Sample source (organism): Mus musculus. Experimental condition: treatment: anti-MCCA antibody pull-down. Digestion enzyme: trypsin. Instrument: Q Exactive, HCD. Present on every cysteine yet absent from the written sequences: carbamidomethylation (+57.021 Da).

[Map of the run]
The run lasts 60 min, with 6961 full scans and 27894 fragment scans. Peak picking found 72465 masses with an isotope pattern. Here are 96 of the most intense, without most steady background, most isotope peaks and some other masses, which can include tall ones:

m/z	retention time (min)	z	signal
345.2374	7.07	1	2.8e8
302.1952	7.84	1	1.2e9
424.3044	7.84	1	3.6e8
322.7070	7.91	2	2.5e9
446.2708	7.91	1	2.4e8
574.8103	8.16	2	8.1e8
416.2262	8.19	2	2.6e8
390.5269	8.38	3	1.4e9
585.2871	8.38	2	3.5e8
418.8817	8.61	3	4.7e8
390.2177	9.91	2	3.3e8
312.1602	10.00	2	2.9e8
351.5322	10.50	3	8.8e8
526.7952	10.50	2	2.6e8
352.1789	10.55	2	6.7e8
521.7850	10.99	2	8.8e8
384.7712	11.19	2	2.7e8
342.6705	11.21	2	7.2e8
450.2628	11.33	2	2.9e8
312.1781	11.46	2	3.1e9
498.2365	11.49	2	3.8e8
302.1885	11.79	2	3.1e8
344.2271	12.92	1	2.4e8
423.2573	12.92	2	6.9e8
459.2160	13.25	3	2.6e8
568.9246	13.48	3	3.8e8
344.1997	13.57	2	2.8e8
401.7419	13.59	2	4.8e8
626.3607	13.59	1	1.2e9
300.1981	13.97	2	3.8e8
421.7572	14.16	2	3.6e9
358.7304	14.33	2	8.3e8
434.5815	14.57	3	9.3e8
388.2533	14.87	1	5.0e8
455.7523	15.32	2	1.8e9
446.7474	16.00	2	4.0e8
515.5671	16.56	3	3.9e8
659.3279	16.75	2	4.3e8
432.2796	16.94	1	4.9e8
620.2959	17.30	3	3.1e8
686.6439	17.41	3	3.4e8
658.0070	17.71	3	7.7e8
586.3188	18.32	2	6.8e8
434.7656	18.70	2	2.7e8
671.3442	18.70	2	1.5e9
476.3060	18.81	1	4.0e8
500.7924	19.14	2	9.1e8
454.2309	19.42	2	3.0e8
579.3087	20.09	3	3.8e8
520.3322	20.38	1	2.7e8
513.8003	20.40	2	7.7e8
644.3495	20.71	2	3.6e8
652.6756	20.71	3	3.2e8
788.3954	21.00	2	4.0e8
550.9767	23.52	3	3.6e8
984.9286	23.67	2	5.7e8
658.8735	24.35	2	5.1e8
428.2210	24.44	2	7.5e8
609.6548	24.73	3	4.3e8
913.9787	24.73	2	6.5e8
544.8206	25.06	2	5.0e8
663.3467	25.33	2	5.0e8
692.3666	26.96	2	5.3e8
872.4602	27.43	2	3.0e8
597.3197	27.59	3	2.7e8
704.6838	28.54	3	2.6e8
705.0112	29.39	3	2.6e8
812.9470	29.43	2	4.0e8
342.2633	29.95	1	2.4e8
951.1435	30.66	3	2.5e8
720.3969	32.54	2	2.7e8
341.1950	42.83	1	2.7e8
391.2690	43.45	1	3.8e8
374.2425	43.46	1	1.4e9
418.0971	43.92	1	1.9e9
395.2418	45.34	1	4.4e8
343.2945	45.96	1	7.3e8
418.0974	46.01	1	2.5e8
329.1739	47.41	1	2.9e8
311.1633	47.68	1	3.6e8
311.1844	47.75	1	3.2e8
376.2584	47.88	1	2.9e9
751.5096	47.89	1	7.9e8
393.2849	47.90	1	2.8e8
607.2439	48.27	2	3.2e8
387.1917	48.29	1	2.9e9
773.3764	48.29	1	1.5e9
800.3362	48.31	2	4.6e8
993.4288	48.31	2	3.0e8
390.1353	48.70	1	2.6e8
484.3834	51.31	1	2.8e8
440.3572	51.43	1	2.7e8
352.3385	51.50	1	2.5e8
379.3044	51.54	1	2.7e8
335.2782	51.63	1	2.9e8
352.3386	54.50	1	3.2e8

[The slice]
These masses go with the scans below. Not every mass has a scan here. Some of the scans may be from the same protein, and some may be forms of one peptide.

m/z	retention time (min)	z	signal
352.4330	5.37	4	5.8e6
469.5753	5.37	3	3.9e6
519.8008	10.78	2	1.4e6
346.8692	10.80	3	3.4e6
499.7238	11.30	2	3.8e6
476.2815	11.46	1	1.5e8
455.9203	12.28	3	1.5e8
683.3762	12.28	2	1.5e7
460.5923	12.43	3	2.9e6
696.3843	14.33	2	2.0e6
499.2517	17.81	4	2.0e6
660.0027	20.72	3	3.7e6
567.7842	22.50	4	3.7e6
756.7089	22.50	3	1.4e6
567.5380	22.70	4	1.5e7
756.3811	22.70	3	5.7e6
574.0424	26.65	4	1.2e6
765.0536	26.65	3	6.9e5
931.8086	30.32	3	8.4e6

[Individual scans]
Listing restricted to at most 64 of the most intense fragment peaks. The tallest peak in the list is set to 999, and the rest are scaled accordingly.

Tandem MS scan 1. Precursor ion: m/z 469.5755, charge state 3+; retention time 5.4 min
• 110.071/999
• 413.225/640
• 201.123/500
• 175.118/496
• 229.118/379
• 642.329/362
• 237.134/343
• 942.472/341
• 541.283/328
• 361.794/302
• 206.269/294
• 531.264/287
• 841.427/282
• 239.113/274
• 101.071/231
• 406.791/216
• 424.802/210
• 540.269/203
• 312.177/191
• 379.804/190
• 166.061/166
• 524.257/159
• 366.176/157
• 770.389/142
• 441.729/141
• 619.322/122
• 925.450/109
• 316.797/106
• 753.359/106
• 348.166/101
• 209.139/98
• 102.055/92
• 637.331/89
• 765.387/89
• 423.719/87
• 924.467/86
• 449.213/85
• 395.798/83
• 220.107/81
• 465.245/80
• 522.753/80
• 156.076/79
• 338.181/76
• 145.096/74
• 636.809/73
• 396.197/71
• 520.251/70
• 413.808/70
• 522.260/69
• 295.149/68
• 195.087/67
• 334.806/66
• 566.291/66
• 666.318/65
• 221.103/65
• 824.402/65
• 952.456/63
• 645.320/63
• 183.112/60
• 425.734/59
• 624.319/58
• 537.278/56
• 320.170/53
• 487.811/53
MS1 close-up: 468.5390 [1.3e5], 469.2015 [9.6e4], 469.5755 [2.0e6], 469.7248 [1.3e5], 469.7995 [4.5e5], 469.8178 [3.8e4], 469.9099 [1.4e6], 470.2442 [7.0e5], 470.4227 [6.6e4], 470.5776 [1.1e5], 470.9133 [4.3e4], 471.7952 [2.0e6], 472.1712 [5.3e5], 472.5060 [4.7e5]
Interpreted peaks: 175.118 [y1 +R], 312.177 [y2 +H], 413.225 [y3 +T], 541.283 [y4 +Q], 642.329 [y5 +T], 770.389 [y6 +Q], 841.427 [y7 +A], 942.472 [y8 +T], 540.269 [y9^2+ +H], 229.118 [b2 +VE], 465.245 [b4 +VH], 566.291 [b5 +T], 637.331 [b6 +A], 765.387 [b7 +Q], 295.149 [y2-NH3], 396.197 [y3-NH3], 524.257 [y4-NH3], 624.319 [y5-H2O], 753.359 [y6-NH3], 824.402 [y7-NH3], 924.467 [y8-H2O], 925.450 [y8-NH3], 531.264 [y9-H2O^2+], 645.320 [y11-H2O^2+], 619.322 [b6-H2O], 201.123 [a2], 209.139 [int VH-CO], 221.103 [int HT-H2O], 237.134 [int VH], 239.113 [int HT], 320.170 [int VHT-H2O], 338.181 [int VHT], 348.166 [int EVH-H2O], 366.176 [int EVH], 101.071 [imm(Q)], 102.055 [imm(E)], 110.071 [imm(H)]
Sequence: VEVHTAQTQTHR (confidence 0.99)

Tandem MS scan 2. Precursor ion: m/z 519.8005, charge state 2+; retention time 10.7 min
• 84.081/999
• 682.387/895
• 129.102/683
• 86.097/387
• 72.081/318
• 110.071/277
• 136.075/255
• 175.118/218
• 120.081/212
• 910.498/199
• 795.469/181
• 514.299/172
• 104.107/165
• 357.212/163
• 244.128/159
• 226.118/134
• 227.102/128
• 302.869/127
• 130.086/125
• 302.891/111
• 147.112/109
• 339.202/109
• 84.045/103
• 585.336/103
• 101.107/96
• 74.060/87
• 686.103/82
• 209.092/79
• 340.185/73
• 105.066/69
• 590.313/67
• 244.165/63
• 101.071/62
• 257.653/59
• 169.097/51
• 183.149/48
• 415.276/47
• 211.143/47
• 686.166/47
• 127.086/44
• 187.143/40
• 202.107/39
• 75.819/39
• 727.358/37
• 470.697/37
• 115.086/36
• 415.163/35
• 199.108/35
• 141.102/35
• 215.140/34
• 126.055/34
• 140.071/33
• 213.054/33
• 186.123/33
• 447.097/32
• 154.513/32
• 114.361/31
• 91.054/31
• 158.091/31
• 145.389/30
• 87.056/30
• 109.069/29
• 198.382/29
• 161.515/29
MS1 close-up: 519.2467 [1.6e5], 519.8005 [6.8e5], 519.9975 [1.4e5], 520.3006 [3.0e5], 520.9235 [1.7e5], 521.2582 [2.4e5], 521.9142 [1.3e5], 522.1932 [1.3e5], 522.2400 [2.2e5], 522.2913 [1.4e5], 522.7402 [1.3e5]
Interpreted peaks: 175.118 [y1 +R], 514.299 [y4 +PIE], 257.653 [y4^2+], 585.336 [y5 +A], 682.387 [y6 +P], 795.469 [y7 +L], 910.498 [y8 +D], 244.128 [b2 +KD], 357.212 [b3 +L], 158.091 [y1-NH3], 226.118 [b2-H2O], 227.102 [b2-NH3], 339.202 [b3-H2O], 340.185 [b3-NH3], 101.107 [a1], 84.045 [imm(E-H2O)], 84.081 [imm(K-NH3)], 86.097 [imm(L/I)]
Sequence: KDLPAPIER (confidence 0.99)

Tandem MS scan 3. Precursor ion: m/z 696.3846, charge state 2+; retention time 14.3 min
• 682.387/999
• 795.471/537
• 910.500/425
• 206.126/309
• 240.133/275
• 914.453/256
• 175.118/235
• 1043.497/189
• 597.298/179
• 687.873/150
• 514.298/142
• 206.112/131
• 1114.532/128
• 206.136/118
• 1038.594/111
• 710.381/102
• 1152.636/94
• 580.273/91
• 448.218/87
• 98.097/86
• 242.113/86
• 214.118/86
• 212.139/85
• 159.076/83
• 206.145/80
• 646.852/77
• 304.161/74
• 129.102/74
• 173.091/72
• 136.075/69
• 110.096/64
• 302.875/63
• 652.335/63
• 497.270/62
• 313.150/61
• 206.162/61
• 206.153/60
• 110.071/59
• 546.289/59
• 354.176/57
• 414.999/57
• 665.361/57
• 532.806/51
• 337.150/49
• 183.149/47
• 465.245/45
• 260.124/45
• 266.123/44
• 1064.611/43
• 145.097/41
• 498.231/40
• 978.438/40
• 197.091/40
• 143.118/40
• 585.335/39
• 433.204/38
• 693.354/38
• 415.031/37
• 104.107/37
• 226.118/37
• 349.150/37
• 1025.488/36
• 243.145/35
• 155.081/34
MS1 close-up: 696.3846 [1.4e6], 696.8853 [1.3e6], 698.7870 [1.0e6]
Relative to scan 2, this peptide measures about 353.17 Da heavier. Shared peaks include that scan's y1, y4, y5, y6, y7 and y8. Moved by the same mass: scan 2's b2 to 597.298 (b5 here), b3 to 710.381 (b6 here).
Interpreted peaks: 175.118 [y1 +R], 304.161 [y2 +E], 514.298 [y4 +PI], 585.335 [y5 +A], 682.387 [y6 +P], 795.471 [y7 +L], 910.500 [y8 +D], 1038.594 [y9 +K], 1152.636 [y10 +N], 240.133 [b2 +[Delta:H(2)C(2)]-VN], 354.176 [b3 +N], 597.298 [b5 +KD], 710.381 [b6 +L], 497.270 [y4-NH3], 665.361 [y6-NH3], 337.150 [b3-NH3], 465.245 [b4-NH3], 580.273 [b5-NH3], 693.354 [b6-NH3], 98.097 [a1], 212.139 [a2], 687.873 [precursor-NH3^2+], 243.145 [int NK]
Sequence: [Delta:H(2)C(2)]-VNNKDLPAPIER (confidence 0.80) or other (confidence 0.20)

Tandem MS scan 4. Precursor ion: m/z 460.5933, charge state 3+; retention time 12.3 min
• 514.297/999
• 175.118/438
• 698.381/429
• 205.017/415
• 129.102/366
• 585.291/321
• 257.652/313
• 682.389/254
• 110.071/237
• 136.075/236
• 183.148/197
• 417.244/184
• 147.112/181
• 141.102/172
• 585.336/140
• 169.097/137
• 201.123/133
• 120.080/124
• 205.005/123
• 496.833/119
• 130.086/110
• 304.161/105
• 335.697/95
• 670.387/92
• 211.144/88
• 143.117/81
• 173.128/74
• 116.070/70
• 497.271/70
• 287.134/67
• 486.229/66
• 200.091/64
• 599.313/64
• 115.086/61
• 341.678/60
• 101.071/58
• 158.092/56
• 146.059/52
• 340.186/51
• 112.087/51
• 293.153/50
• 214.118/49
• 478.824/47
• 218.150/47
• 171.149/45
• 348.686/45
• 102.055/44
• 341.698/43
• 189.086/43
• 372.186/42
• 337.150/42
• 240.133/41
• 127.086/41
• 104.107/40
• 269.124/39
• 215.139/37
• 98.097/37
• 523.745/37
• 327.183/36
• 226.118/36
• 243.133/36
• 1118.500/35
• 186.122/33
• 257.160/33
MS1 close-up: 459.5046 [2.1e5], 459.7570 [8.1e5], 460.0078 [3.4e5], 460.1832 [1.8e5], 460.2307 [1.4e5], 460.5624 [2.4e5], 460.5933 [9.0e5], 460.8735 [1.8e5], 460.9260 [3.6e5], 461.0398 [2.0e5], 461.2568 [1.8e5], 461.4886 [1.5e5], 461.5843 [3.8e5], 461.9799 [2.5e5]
Compared with scan 2, the neutral mass is about 341.17 Da heavier. Recurring here: scan 2's y1, y4, y4^2+, y5 and y6. Shifted by that mass: that scan's b3 to 698.381 (b6 here).
Interpreted peaks: 175.118 [y1 +R], 304.161 [y2 +E], 417.244 [y3 +I], 514.297 [y4 +P], 257.652 [y4^2+], 585.336 [y5 +A], 682.389 [y6 +P], 341.698 [y6^2+], 214.118 [b2 +VN], 293.153 [b5^2+ +NKD[Methyl]], 698.381 [b6 +L], 158.092 [y1-NH3], 287.134 [y2-NH3], 497.271 [y4-NH3], 186.122 [a2], 670.387 [a6], 141.102 [int PA-CO], 169.097 [int PA], 183.148 [int LP-CO], 211.144 [int LP], 215.139 [int D[Methyl]L-CO], 243.133 [int D[Methyl]L], 340.186 [int D[Methyl]LP], 372.186 [int NKD[Methyl]], 486.229 [int NNKD[Methyl]], 102.055 [imm(E)], 112.087 [imm(R-NH3)]
Sequence: VNNKD[Methyl]LPAPIER (confidence 0.55) or VNNK[Methyl]DLPAPIER (confidence 0.35)
Too few site-determining ions to place the modification firmly.

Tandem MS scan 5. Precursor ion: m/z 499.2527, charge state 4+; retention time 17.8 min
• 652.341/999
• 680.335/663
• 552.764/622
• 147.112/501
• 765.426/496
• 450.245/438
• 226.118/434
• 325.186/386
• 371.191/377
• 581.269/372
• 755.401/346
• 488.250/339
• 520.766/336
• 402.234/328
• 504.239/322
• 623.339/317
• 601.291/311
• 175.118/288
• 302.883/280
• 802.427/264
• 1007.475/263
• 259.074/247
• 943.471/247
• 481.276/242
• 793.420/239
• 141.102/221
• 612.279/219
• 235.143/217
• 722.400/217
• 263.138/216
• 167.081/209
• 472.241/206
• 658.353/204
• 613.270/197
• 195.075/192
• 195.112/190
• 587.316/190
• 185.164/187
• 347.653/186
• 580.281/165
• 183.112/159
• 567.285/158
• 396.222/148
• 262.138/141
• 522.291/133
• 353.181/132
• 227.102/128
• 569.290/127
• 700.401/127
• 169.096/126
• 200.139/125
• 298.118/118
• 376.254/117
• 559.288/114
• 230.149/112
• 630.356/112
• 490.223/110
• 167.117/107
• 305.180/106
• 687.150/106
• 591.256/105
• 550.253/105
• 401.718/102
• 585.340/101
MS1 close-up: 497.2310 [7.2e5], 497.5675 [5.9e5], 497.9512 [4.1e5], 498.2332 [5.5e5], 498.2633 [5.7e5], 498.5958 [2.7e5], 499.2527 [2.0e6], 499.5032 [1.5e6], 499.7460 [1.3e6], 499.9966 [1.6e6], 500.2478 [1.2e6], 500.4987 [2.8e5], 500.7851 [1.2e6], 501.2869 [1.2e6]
Interpreted peaks: nothing assigned
Sequence: no peptide assigned

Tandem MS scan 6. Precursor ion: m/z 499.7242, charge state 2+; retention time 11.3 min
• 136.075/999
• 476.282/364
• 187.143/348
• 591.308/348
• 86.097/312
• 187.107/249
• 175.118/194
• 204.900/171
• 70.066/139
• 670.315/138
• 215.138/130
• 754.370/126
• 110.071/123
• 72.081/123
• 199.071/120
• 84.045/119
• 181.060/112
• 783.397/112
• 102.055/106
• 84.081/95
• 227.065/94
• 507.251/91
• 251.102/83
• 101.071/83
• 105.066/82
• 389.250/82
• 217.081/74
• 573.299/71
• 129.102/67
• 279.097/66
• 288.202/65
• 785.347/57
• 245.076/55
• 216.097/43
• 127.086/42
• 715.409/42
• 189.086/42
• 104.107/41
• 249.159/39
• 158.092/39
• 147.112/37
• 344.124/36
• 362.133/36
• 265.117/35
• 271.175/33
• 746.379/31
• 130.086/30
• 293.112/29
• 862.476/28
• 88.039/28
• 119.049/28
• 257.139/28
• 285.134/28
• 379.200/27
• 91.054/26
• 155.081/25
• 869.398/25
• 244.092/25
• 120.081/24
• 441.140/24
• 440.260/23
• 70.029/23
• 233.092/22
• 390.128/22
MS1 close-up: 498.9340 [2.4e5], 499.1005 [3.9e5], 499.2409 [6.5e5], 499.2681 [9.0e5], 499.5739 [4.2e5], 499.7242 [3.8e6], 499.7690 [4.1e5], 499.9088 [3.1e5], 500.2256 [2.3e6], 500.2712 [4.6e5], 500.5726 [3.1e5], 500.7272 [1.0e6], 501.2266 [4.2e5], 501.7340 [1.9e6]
Interpreted peaks: 175.118 [y1 +R], 288.202 [y2 +L], 389.250 [y3 +T], 476.282 [y4 +S], 591.308 [y5 +N[Deamidated]], 754.370 [y6 +Y], 869.398 [y7 +D], 245.076 [b2 +ED], 158.092 [y1-NH3], 271.175 [y2-NH3], 573.299 [y5-H2O], 227.065 [b2-H2O], 390.128 [b3-H2O], 102.055 [a1], 217.081 [a2], 187.143 [int TL-CO], 189.086 [int ST], 215.138 [int TL], 251.102 [int DY-CO], 279.097 [int DY], 84.045 [imm(E-H2O)], 86.097 [imm(L/I)], 88.039 [imm(D)], 136.075 [imm(Y)]
Sequence: EDYN[Deamidated]STLR (confidence 0.50) or EDYN[Deamidated]STIR (confidence 0.50)
The sequence fits with Ile and with Leu.

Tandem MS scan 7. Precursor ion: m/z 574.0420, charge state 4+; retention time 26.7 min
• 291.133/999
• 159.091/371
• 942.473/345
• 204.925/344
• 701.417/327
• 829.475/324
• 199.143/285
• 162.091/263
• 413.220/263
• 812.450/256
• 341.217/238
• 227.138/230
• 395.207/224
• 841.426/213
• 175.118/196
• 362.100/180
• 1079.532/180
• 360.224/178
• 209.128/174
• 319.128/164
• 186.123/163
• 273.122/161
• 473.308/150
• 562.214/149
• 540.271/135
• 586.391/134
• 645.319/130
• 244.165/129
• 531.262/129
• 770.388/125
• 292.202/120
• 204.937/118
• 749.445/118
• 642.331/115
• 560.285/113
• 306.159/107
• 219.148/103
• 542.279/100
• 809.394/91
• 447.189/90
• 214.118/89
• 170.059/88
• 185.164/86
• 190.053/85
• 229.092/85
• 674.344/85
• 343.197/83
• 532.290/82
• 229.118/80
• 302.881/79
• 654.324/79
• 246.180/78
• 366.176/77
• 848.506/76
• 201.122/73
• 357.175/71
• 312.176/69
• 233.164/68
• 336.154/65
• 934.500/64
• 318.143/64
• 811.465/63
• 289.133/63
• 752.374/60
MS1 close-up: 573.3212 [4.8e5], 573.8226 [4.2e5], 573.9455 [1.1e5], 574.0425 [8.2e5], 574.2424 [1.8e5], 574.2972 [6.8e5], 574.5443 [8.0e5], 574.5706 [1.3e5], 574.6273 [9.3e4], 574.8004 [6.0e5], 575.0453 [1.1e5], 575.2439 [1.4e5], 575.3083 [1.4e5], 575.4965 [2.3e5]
Compared with scan 1, the neutral mass is about 886.43 Da heavier. Shared peaks include scan 1's y1, y2, y5, y6, y7, y8 and y9^2+.
Interpreted peaks: 175.118 [y1 +R], 312.176 [y2 +H], 642.331 [y5 +TQT], 770.388 [y6 +Q], 841.426 [y7 +A], 942.473 [y8 +T], 1079.532 [y9 +H], 540.271 [y9^2+], 654.324 [y11^2+ +EV], 227.138 [b2 +[Delta:H(2)C(2)]-IS], 413.220 [b3 +W], 560.285 [b4 +F], 752.374 [y6-H2O], 531.262 [y9-H2O^2+], 645.319 [y11-H2O^2+], 809.394 [y14-NH3^2+], 209.128 [b2-H2O], 395.207 [b3-H2O], 542.279 [b4-H2O], 199.143 [a2], 532.290 [a4], 366.176 [int EVH], 159.091 [imm(W)]
Sequence: [Delta:H(2)C(2)]-ISWFVNNVEVHTAQTQTHR (confidence 0.85) or other (confidence 0.15)

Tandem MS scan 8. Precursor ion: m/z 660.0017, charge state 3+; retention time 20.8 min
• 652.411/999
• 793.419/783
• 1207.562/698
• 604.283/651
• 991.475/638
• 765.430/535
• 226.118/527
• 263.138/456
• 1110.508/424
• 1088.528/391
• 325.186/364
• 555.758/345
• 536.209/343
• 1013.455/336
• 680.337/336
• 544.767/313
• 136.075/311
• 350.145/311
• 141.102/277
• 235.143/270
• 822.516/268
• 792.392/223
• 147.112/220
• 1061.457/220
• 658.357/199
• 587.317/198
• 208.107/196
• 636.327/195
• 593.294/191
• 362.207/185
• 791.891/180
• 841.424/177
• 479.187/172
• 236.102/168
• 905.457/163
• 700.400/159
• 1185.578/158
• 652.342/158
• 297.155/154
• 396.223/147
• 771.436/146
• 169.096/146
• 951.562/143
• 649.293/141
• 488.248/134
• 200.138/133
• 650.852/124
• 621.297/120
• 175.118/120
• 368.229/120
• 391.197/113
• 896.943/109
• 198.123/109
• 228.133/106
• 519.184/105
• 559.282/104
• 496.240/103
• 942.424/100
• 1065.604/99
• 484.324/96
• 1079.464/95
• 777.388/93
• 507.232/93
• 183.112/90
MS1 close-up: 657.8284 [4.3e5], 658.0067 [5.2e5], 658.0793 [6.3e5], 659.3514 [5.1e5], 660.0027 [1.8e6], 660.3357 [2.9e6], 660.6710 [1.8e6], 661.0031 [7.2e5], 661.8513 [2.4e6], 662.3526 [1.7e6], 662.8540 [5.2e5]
Interpreted peaks: 147.112 [y1 +K], 1013.455 [y8], 507.232 [y8^2+], 1110.508 [y9 +P], 555.758 [y9^2+], 1207.562 [y10 +P], 604.283 [y10^2+], 791.891 [y13^2+ +YVL], 841.424 [y14^2+ +V], 905.457 [y15^2+ +Q], 636.327 [y16^3+ +P], 169.096 [b2 +AP], 297.155 [b3 +Q], 396.223 [b4 +V], 559.282 [b5 +Y], 658.357 [b6 +V], 771.436 [b7 +L], 896.943 [y15-NH3^2+], 141.102 [a2], 368.229 [a4], 325.186 [int PQV], 362.207 [int VYV], 391.197 [int QVY], 488.248 [int PQVY], 587.317 [int PQVYV], 700.400 [int PQVYVL], 136.075 [imm(Y)], 792.392 [y13^2+ isotope]
Sequence: APQVYVLPPPEEEMTKK + a sodium ion in place of a proton (+21.982 Da) (site open) (confidence 0.90)

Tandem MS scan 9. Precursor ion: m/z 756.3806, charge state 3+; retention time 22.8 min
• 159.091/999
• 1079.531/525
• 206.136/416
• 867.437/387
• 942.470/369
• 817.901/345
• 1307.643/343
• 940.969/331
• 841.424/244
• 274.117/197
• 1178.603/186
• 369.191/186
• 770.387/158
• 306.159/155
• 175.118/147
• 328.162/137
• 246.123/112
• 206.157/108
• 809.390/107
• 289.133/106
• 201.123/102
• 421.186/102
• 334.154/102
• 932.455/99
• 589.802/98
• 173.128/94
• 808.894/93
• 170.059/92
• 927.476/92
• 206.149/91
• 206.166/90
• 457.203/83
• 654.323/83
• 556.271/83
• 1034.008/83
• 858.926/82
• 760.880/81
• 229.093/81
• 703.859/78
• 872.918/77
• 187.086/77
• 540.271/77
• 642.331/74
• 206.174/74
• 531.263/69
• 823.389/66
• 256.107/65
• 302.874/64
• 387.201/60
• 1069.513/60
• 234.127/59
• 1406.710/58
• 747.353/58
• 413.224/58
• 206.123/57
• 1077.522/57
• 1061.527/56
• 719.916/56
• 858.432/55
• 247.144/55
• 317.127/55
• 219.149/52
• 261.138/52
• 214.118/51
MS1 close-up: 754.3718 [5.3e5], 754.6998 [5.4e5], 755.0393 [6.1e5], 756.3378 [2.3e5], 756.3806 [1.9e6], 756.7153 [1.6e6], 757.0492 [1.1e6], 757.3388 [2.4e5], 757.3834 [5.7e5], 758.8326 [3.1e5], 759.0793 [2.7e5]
Against scan 7, the neutral mass is about 26.02 Da lighter. Recurring here: scan 7's y1, y5, y6, y7, y8, y9, y9^2+ and y11^2+. Shifted by that mass: that scan's b2 to 201.123, b3 to 387.201.
Interpreted peaks: 175.118 [y1 +R], 413.224 [y3 +TH], 642.331 [y5 +TQ], 770.387 [y6 +Q], 841.424 [y7 +A], 942.470 [y8 +T], 1079.531 [y9 +H], 540.271 [y9^2+], 1178.603 [y10 +V], 589.802 [y10^2+], 1307.643 [y11 +E], 654.323 [y11^2+], 1406.710 [y12 +V], 703.859 [y12^2+], 760.880 [y13^2+ +N], 817.901 [y14^2+ +N], 867.437 [y15^2+ +V], 940.969 [y16^2+ +F], 1034.008 [y17^2+ +W], 1077.522 [y18^2+ +S], 201.123 [b2 +IS], 387.201 [b3 +W], 1061.527 [y9-H2O], 531.263 [y9-H2O^2+], 808.894 [y14-H2O^2+], 809.390 [y14-NH3^2+], 858.432 [y15-H2O^2+], 858.926 [y15-NH3^2+], 932.455 [y16-NH3^2+], 369.191 [b3-H2O], 173.128 [a2], 214.118 [int VN], 219.149 [int FV-CO], 229.093 [int NN], 246.123 [int SW-CO], 247.144 [int FV], 256.107 [int SW-H2O], 274.117 [int SW], 306.159 [int WF-CO], 328.162 [int VNN], 334.154 [int WF], 421.186 [int SWF], 457.203 [int NNVE], 159.091 [imm(W)]
Sequence: ISWFVNNVEVHTAQTQTHR (confidence 0.99)

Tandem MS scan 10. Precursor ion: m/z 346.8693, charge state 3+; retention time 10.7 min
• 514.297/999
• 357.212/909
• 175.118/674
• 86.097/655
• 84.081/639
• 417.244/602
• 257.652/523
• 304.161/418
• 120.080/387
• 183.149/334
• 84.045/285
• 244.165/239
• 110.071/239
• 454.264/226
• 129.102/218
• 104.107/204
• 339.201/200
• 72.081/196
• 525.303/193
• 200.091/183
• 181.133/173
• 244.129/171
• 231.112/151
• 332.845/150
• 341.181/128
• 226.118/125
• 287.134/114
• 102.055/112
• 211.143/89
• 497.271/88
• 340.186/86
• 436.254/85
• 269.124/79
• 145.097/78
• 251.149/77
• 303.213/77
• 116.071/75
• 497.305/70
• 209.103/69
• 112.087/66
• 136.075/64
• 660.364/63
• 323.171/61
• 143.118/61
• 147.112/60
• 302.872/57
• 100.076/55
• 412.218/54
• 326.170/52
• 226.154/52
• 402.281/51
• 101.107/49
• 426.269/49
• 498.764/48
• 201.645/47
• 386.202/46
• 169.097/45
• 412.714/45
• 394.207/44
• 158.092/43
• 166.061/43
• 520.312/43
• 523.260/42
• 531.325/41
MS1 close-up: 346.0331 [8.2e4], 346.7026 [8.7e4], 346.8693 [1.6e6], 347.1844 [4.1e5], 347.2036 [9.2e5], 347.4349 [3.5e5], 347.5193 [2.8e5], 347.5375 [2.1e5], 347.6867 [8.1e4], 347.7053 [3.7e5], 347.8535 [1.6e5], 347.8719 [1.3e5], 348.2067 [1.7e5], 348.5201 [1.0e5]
The same neutral mass as scan 2, at another charge and at about the same time. Shared peaks include scan 2's b2, b3, y1, y4 and y4^2+.
Interpreted peaks: 175.118 [y1 +R], 304.161 [y2 +E], 417.244 [y3 +I], 514.297 [y4 +P], 257.652 [y4^2+], 244.129 [b2 +KD], 357.212 [b3 +L], 454.264 [b4 +P], 525.303 [b5 +A], 158.092 [y1-NH3], 287.134 [y2-NH3], 497.271 [y4-NH3], 226.118 [b2-H2O], 339.201 [b3-H2O], 340.186 [b3-NH3], 436.254 [b4-H2O], 101.107 [a1], 426.269 [a4], 497.305 [a5], 169.097 [int PA], 183.149 [int LP-CO], 211.143 [int LP], 326.170 [int DLP], 84.045 [imm(E-H2O)], 84.081 [imm(K-NH3)], 86.097 [imm(L/I)], 102.055 [imm(E)], 112.087 [imm(R-NH3)]
Sequence: KDLPAPIER (confidence 0.99)

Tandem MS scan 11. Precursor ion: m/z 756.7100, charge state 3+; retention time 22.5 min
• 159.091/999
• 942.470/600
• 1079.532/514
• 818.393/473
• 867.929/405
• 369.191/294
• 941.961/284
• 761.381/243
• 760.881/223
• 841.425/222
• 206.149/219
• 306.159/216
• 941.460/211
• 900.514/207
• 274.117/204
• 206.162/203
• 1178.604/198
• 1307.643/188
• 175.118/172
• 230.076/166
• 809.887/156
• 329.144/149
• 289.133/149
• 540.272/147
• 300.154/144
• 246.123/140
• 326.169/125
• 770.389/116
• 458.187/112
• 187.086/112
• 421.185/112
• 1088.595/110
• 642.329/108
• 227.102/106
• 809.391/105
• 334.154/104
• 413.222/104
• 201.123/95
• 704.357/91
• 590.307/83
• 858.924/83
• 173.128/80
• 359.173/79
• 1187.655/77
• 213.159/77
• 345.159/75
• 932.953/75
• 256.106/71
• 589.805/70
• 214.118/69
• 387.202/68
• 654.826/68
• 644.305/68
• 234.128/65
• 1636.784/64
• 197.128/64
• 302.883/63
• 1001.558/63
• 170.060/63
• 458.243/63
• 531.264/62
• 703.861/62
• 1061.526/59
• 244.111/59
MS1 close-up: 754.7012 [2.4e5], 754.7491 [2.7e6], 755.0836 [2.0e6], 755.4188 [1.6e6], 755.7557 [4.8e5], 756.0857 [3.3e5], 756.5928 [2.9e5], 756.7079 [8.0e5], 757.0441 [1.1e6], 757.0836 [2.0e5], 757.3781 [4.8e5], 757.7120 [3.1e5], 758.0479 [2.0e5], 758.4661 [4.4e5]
Relative to scan 9, this peptide measures about 0.99 Da heavier. The peaks in common include scan 9's y8, y9, y9^2+, y10, y10^2+, y11, y12^2+ and y13^2+. Shifted by that mass, divided by the ion's charge: that scan's y14^2+ to 818.393, y15^2+ to 867.929, y16^2+ to 941.460.
Interpreted peaks: 175.118 [y1 +R], 413.222 [y3 +TH], 642.329 [y5 +TQ], 770.389 [y6 +Q], 841.425 [y7 +A], 942.470 [y8 +T], 1079.532 [y9 +H], 540.272 [y9^2+], 1178.604 [y10 +V], 589.805 [y10^2+], 1307.643 [y11 +E], 703.861 [y12^2+ +V], 760.881 [y13^2+ +N], 818.393 [y14^2+ +N[Deamidated]], 867.929 [y15^2+ +V], 941.460 [y16^2+ +F], 201.123 [b2 +IS], 387.202 [b3 +W], 1061.526 [y9-H2O], 531.264 [y9-H2O^2+], 809.391 [y14-H2O^2+], 809.887 [y14-NH3^2+], 858.924 [y15-H2O^2+], 932.953 [y16-NH3^2+], 369.191 [b3-H2O], 654.826 [b11-H2O^2+], 173.128 [a2], 214.118 [int NV], 230.076 [int N[Deamidated]N], 246.123 [int SW-CO], 256.106 [int SW-H2O], 274.117 [int SW], 306.159 [int WF-CO], 329.144 [int VN[Deamidated]N], 334.154 [int WF], 421.185 [int SWF], 458.187 [int N[Deamidated]NVE], 159.091 [imm(W)], 590.307 [y10^2+ isotope], 704.357 [y12^2+ isotope], 761.381 [y13^2+ isotope], 941.961 [y16^2+ isotope]
Sequence: ISWFVN[Deamidated]NVEVHTAQTQTHR (confidence 0.85) or ISWFVNN[Deamidated]VEVHTAQTQTHR (confidence 0.15)
Too few site-determining ions to place the modification firmly.

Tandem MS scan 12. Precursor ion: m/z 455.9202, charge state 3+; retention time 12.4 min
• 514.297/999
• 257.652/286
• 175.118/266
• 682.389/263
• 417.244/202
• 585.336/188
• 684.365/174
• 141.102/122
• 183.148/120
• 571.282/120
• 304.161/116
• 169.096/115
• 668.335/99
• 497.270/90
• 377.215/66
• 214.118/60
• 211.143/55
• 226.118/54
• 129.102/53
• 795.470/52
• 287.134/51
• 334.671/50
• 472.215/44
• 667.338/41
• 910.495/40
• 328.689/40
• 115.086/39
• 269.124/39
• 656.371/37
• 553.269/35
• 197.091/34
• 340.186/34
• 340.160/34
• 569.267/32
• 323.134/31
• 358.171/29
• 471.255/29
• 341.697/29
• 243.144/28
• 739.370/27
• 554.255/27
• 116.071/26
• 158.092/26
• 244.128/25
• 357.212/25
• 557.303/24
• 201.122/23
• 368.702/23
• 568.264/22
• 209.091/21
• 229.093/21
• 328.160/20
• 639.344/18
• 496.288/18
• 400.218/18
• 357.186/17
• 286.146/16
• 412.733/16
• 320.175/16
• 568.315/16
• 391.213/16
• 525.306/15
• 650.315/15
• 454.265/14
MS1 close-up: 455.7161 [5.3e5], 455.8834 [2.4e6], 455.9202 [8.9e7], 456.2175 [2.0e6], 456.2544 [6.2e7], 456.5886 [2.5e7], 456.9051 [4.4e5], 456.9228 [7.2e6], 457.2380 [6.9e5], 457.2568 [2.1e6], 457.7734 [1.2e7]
Against scan 2, this peptide measures about 327.15 Da heavier. Shared peaks include scan 2's y1, y4, y4^2+, y5, y6, y7 and y8. Moved by the same mass: that scan's b2 to 571.282 (b5 here), b3 to 684.365 (b6 here).
Interpreted peaks: 175.118 [y1 +R], 304.161 [y2 +E], 417.244 [y3 +I], 514.297 [y4 +P], 257.652 [y4^2+], 585.336 [y5 +A], 682.389 [y6 +P], 341.697 [y6^2+], 795.470 [y7 +L], 910.495 [y8 +D], 214.118 [b2 +VN], 328.160 [b3 +N], 571.282 [b5 +KD], 286.146 [b5^2+], 684.365 [b6 +L], 391.213 [b7^2+ +P], 158.092 [y1-NH3], 287.134 [y2-NH3], 400.218 [y3-NH3], 496.288 [y4-H2O], 497.270 [y4-NH3], 197.091 [b2-NH3], 553.269 [b5-H2O], 554.255 [b5-NH3], 667.338 [b6-NH3], 656.371 [a6], 141.102 [int PA-CO], 169.096 [int PA], 183.148 [int LP-CO], 211.143 [int LP], 229.093 [int NN], 243.144 [int NK], 244.128 [int KD], 340.186 [int PIE], 357.186 [int NNK], 357.212 [int KDL], 358.171 [int NKD], 454.265 [int KDLP], 471.255 [int NKDL], 472.215 [int NNKD]
Sequence: VNNKDLPAPIER (confidence 0.99)

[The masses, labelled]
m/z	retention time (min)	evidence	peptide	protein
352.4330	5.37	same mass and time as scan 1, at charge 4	VEVHTAQTQTHR	Ighg2a (or a close relative)
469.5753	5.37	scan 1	VEVHTAQTQTHR	Ighg2a (or a close relative)
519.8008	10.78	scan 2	KDLPAPIER	Ighg2a (or a close relative)
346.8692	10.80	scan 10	KDLPAPIER	Ighg2a (or a close relative)
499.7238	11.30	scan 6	EDYN[Deamidated]STLR (I or L uncertain)	Ighg2a (or a close relative)
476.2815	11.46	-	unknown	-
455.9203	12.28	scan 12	VNNKDLPAPIER	Ighg2a (or a close relative)
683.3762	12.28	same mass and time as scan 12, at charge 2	VNNKDLPAPIER	Ighg2a (or a close relative)
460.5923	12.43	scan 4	VNNKD[Methyl]LPAPIER (site uncertain)	Ighg2a (or a close relative)
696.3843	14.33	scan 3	[Delta:H(2)C(2)]-VNNKDLPAPIER (uncertain)	Ighg2a (or a close relative), if the peptide is right
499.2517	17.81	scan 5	unknown	-
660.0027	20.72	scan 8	APQVYVLPPPEEEMTKK with a sodium ion in place of a proton (+21.982 Da) (unlocalised)	Ighg2a (or a close relative)
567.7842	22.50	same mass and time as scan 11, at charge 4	ISWFVN[Deamidated]NVEVHTAQTQTHR (site uncertain)	Ighg2a (or a close relative)
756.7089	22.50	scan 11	ISWFVN[Deamidated]NVEVHTAQTQTHR (site uncertain)	Ighg2a (or a close relative)
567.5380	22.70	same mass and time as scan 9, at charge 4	ISWFVNNVEVHTAQTQTHR	Ighg2a (or a close relative)
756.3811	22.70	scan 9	ISWFVNNVEVHTAQTQTHR	Ighg2a (or a close relative)
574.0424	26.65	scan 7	[Delta:H(2)C(2)]-ISWFVNNVEVHTAQTQTHR	Ighg2a (or a close relative)
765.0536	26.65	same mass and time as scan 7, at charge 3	[Delta:H(2)C(2)]-ISWFVNNVEVHTAQTQTHR	Ighg2a (or a close relative)
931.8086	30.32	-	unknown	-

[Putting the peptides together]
- Scans 1, 2, 4, 6, 7, 8, 9, 10, 11 and 12: 6 peptides of Immunoglobulin heavy constant gamma 2A (Ighg2a, P01865). These scans cover residues 157-183, 205-216 and 227-243 of its 398 residues. Each could also come from a close relative. Scan 3 may belong here too.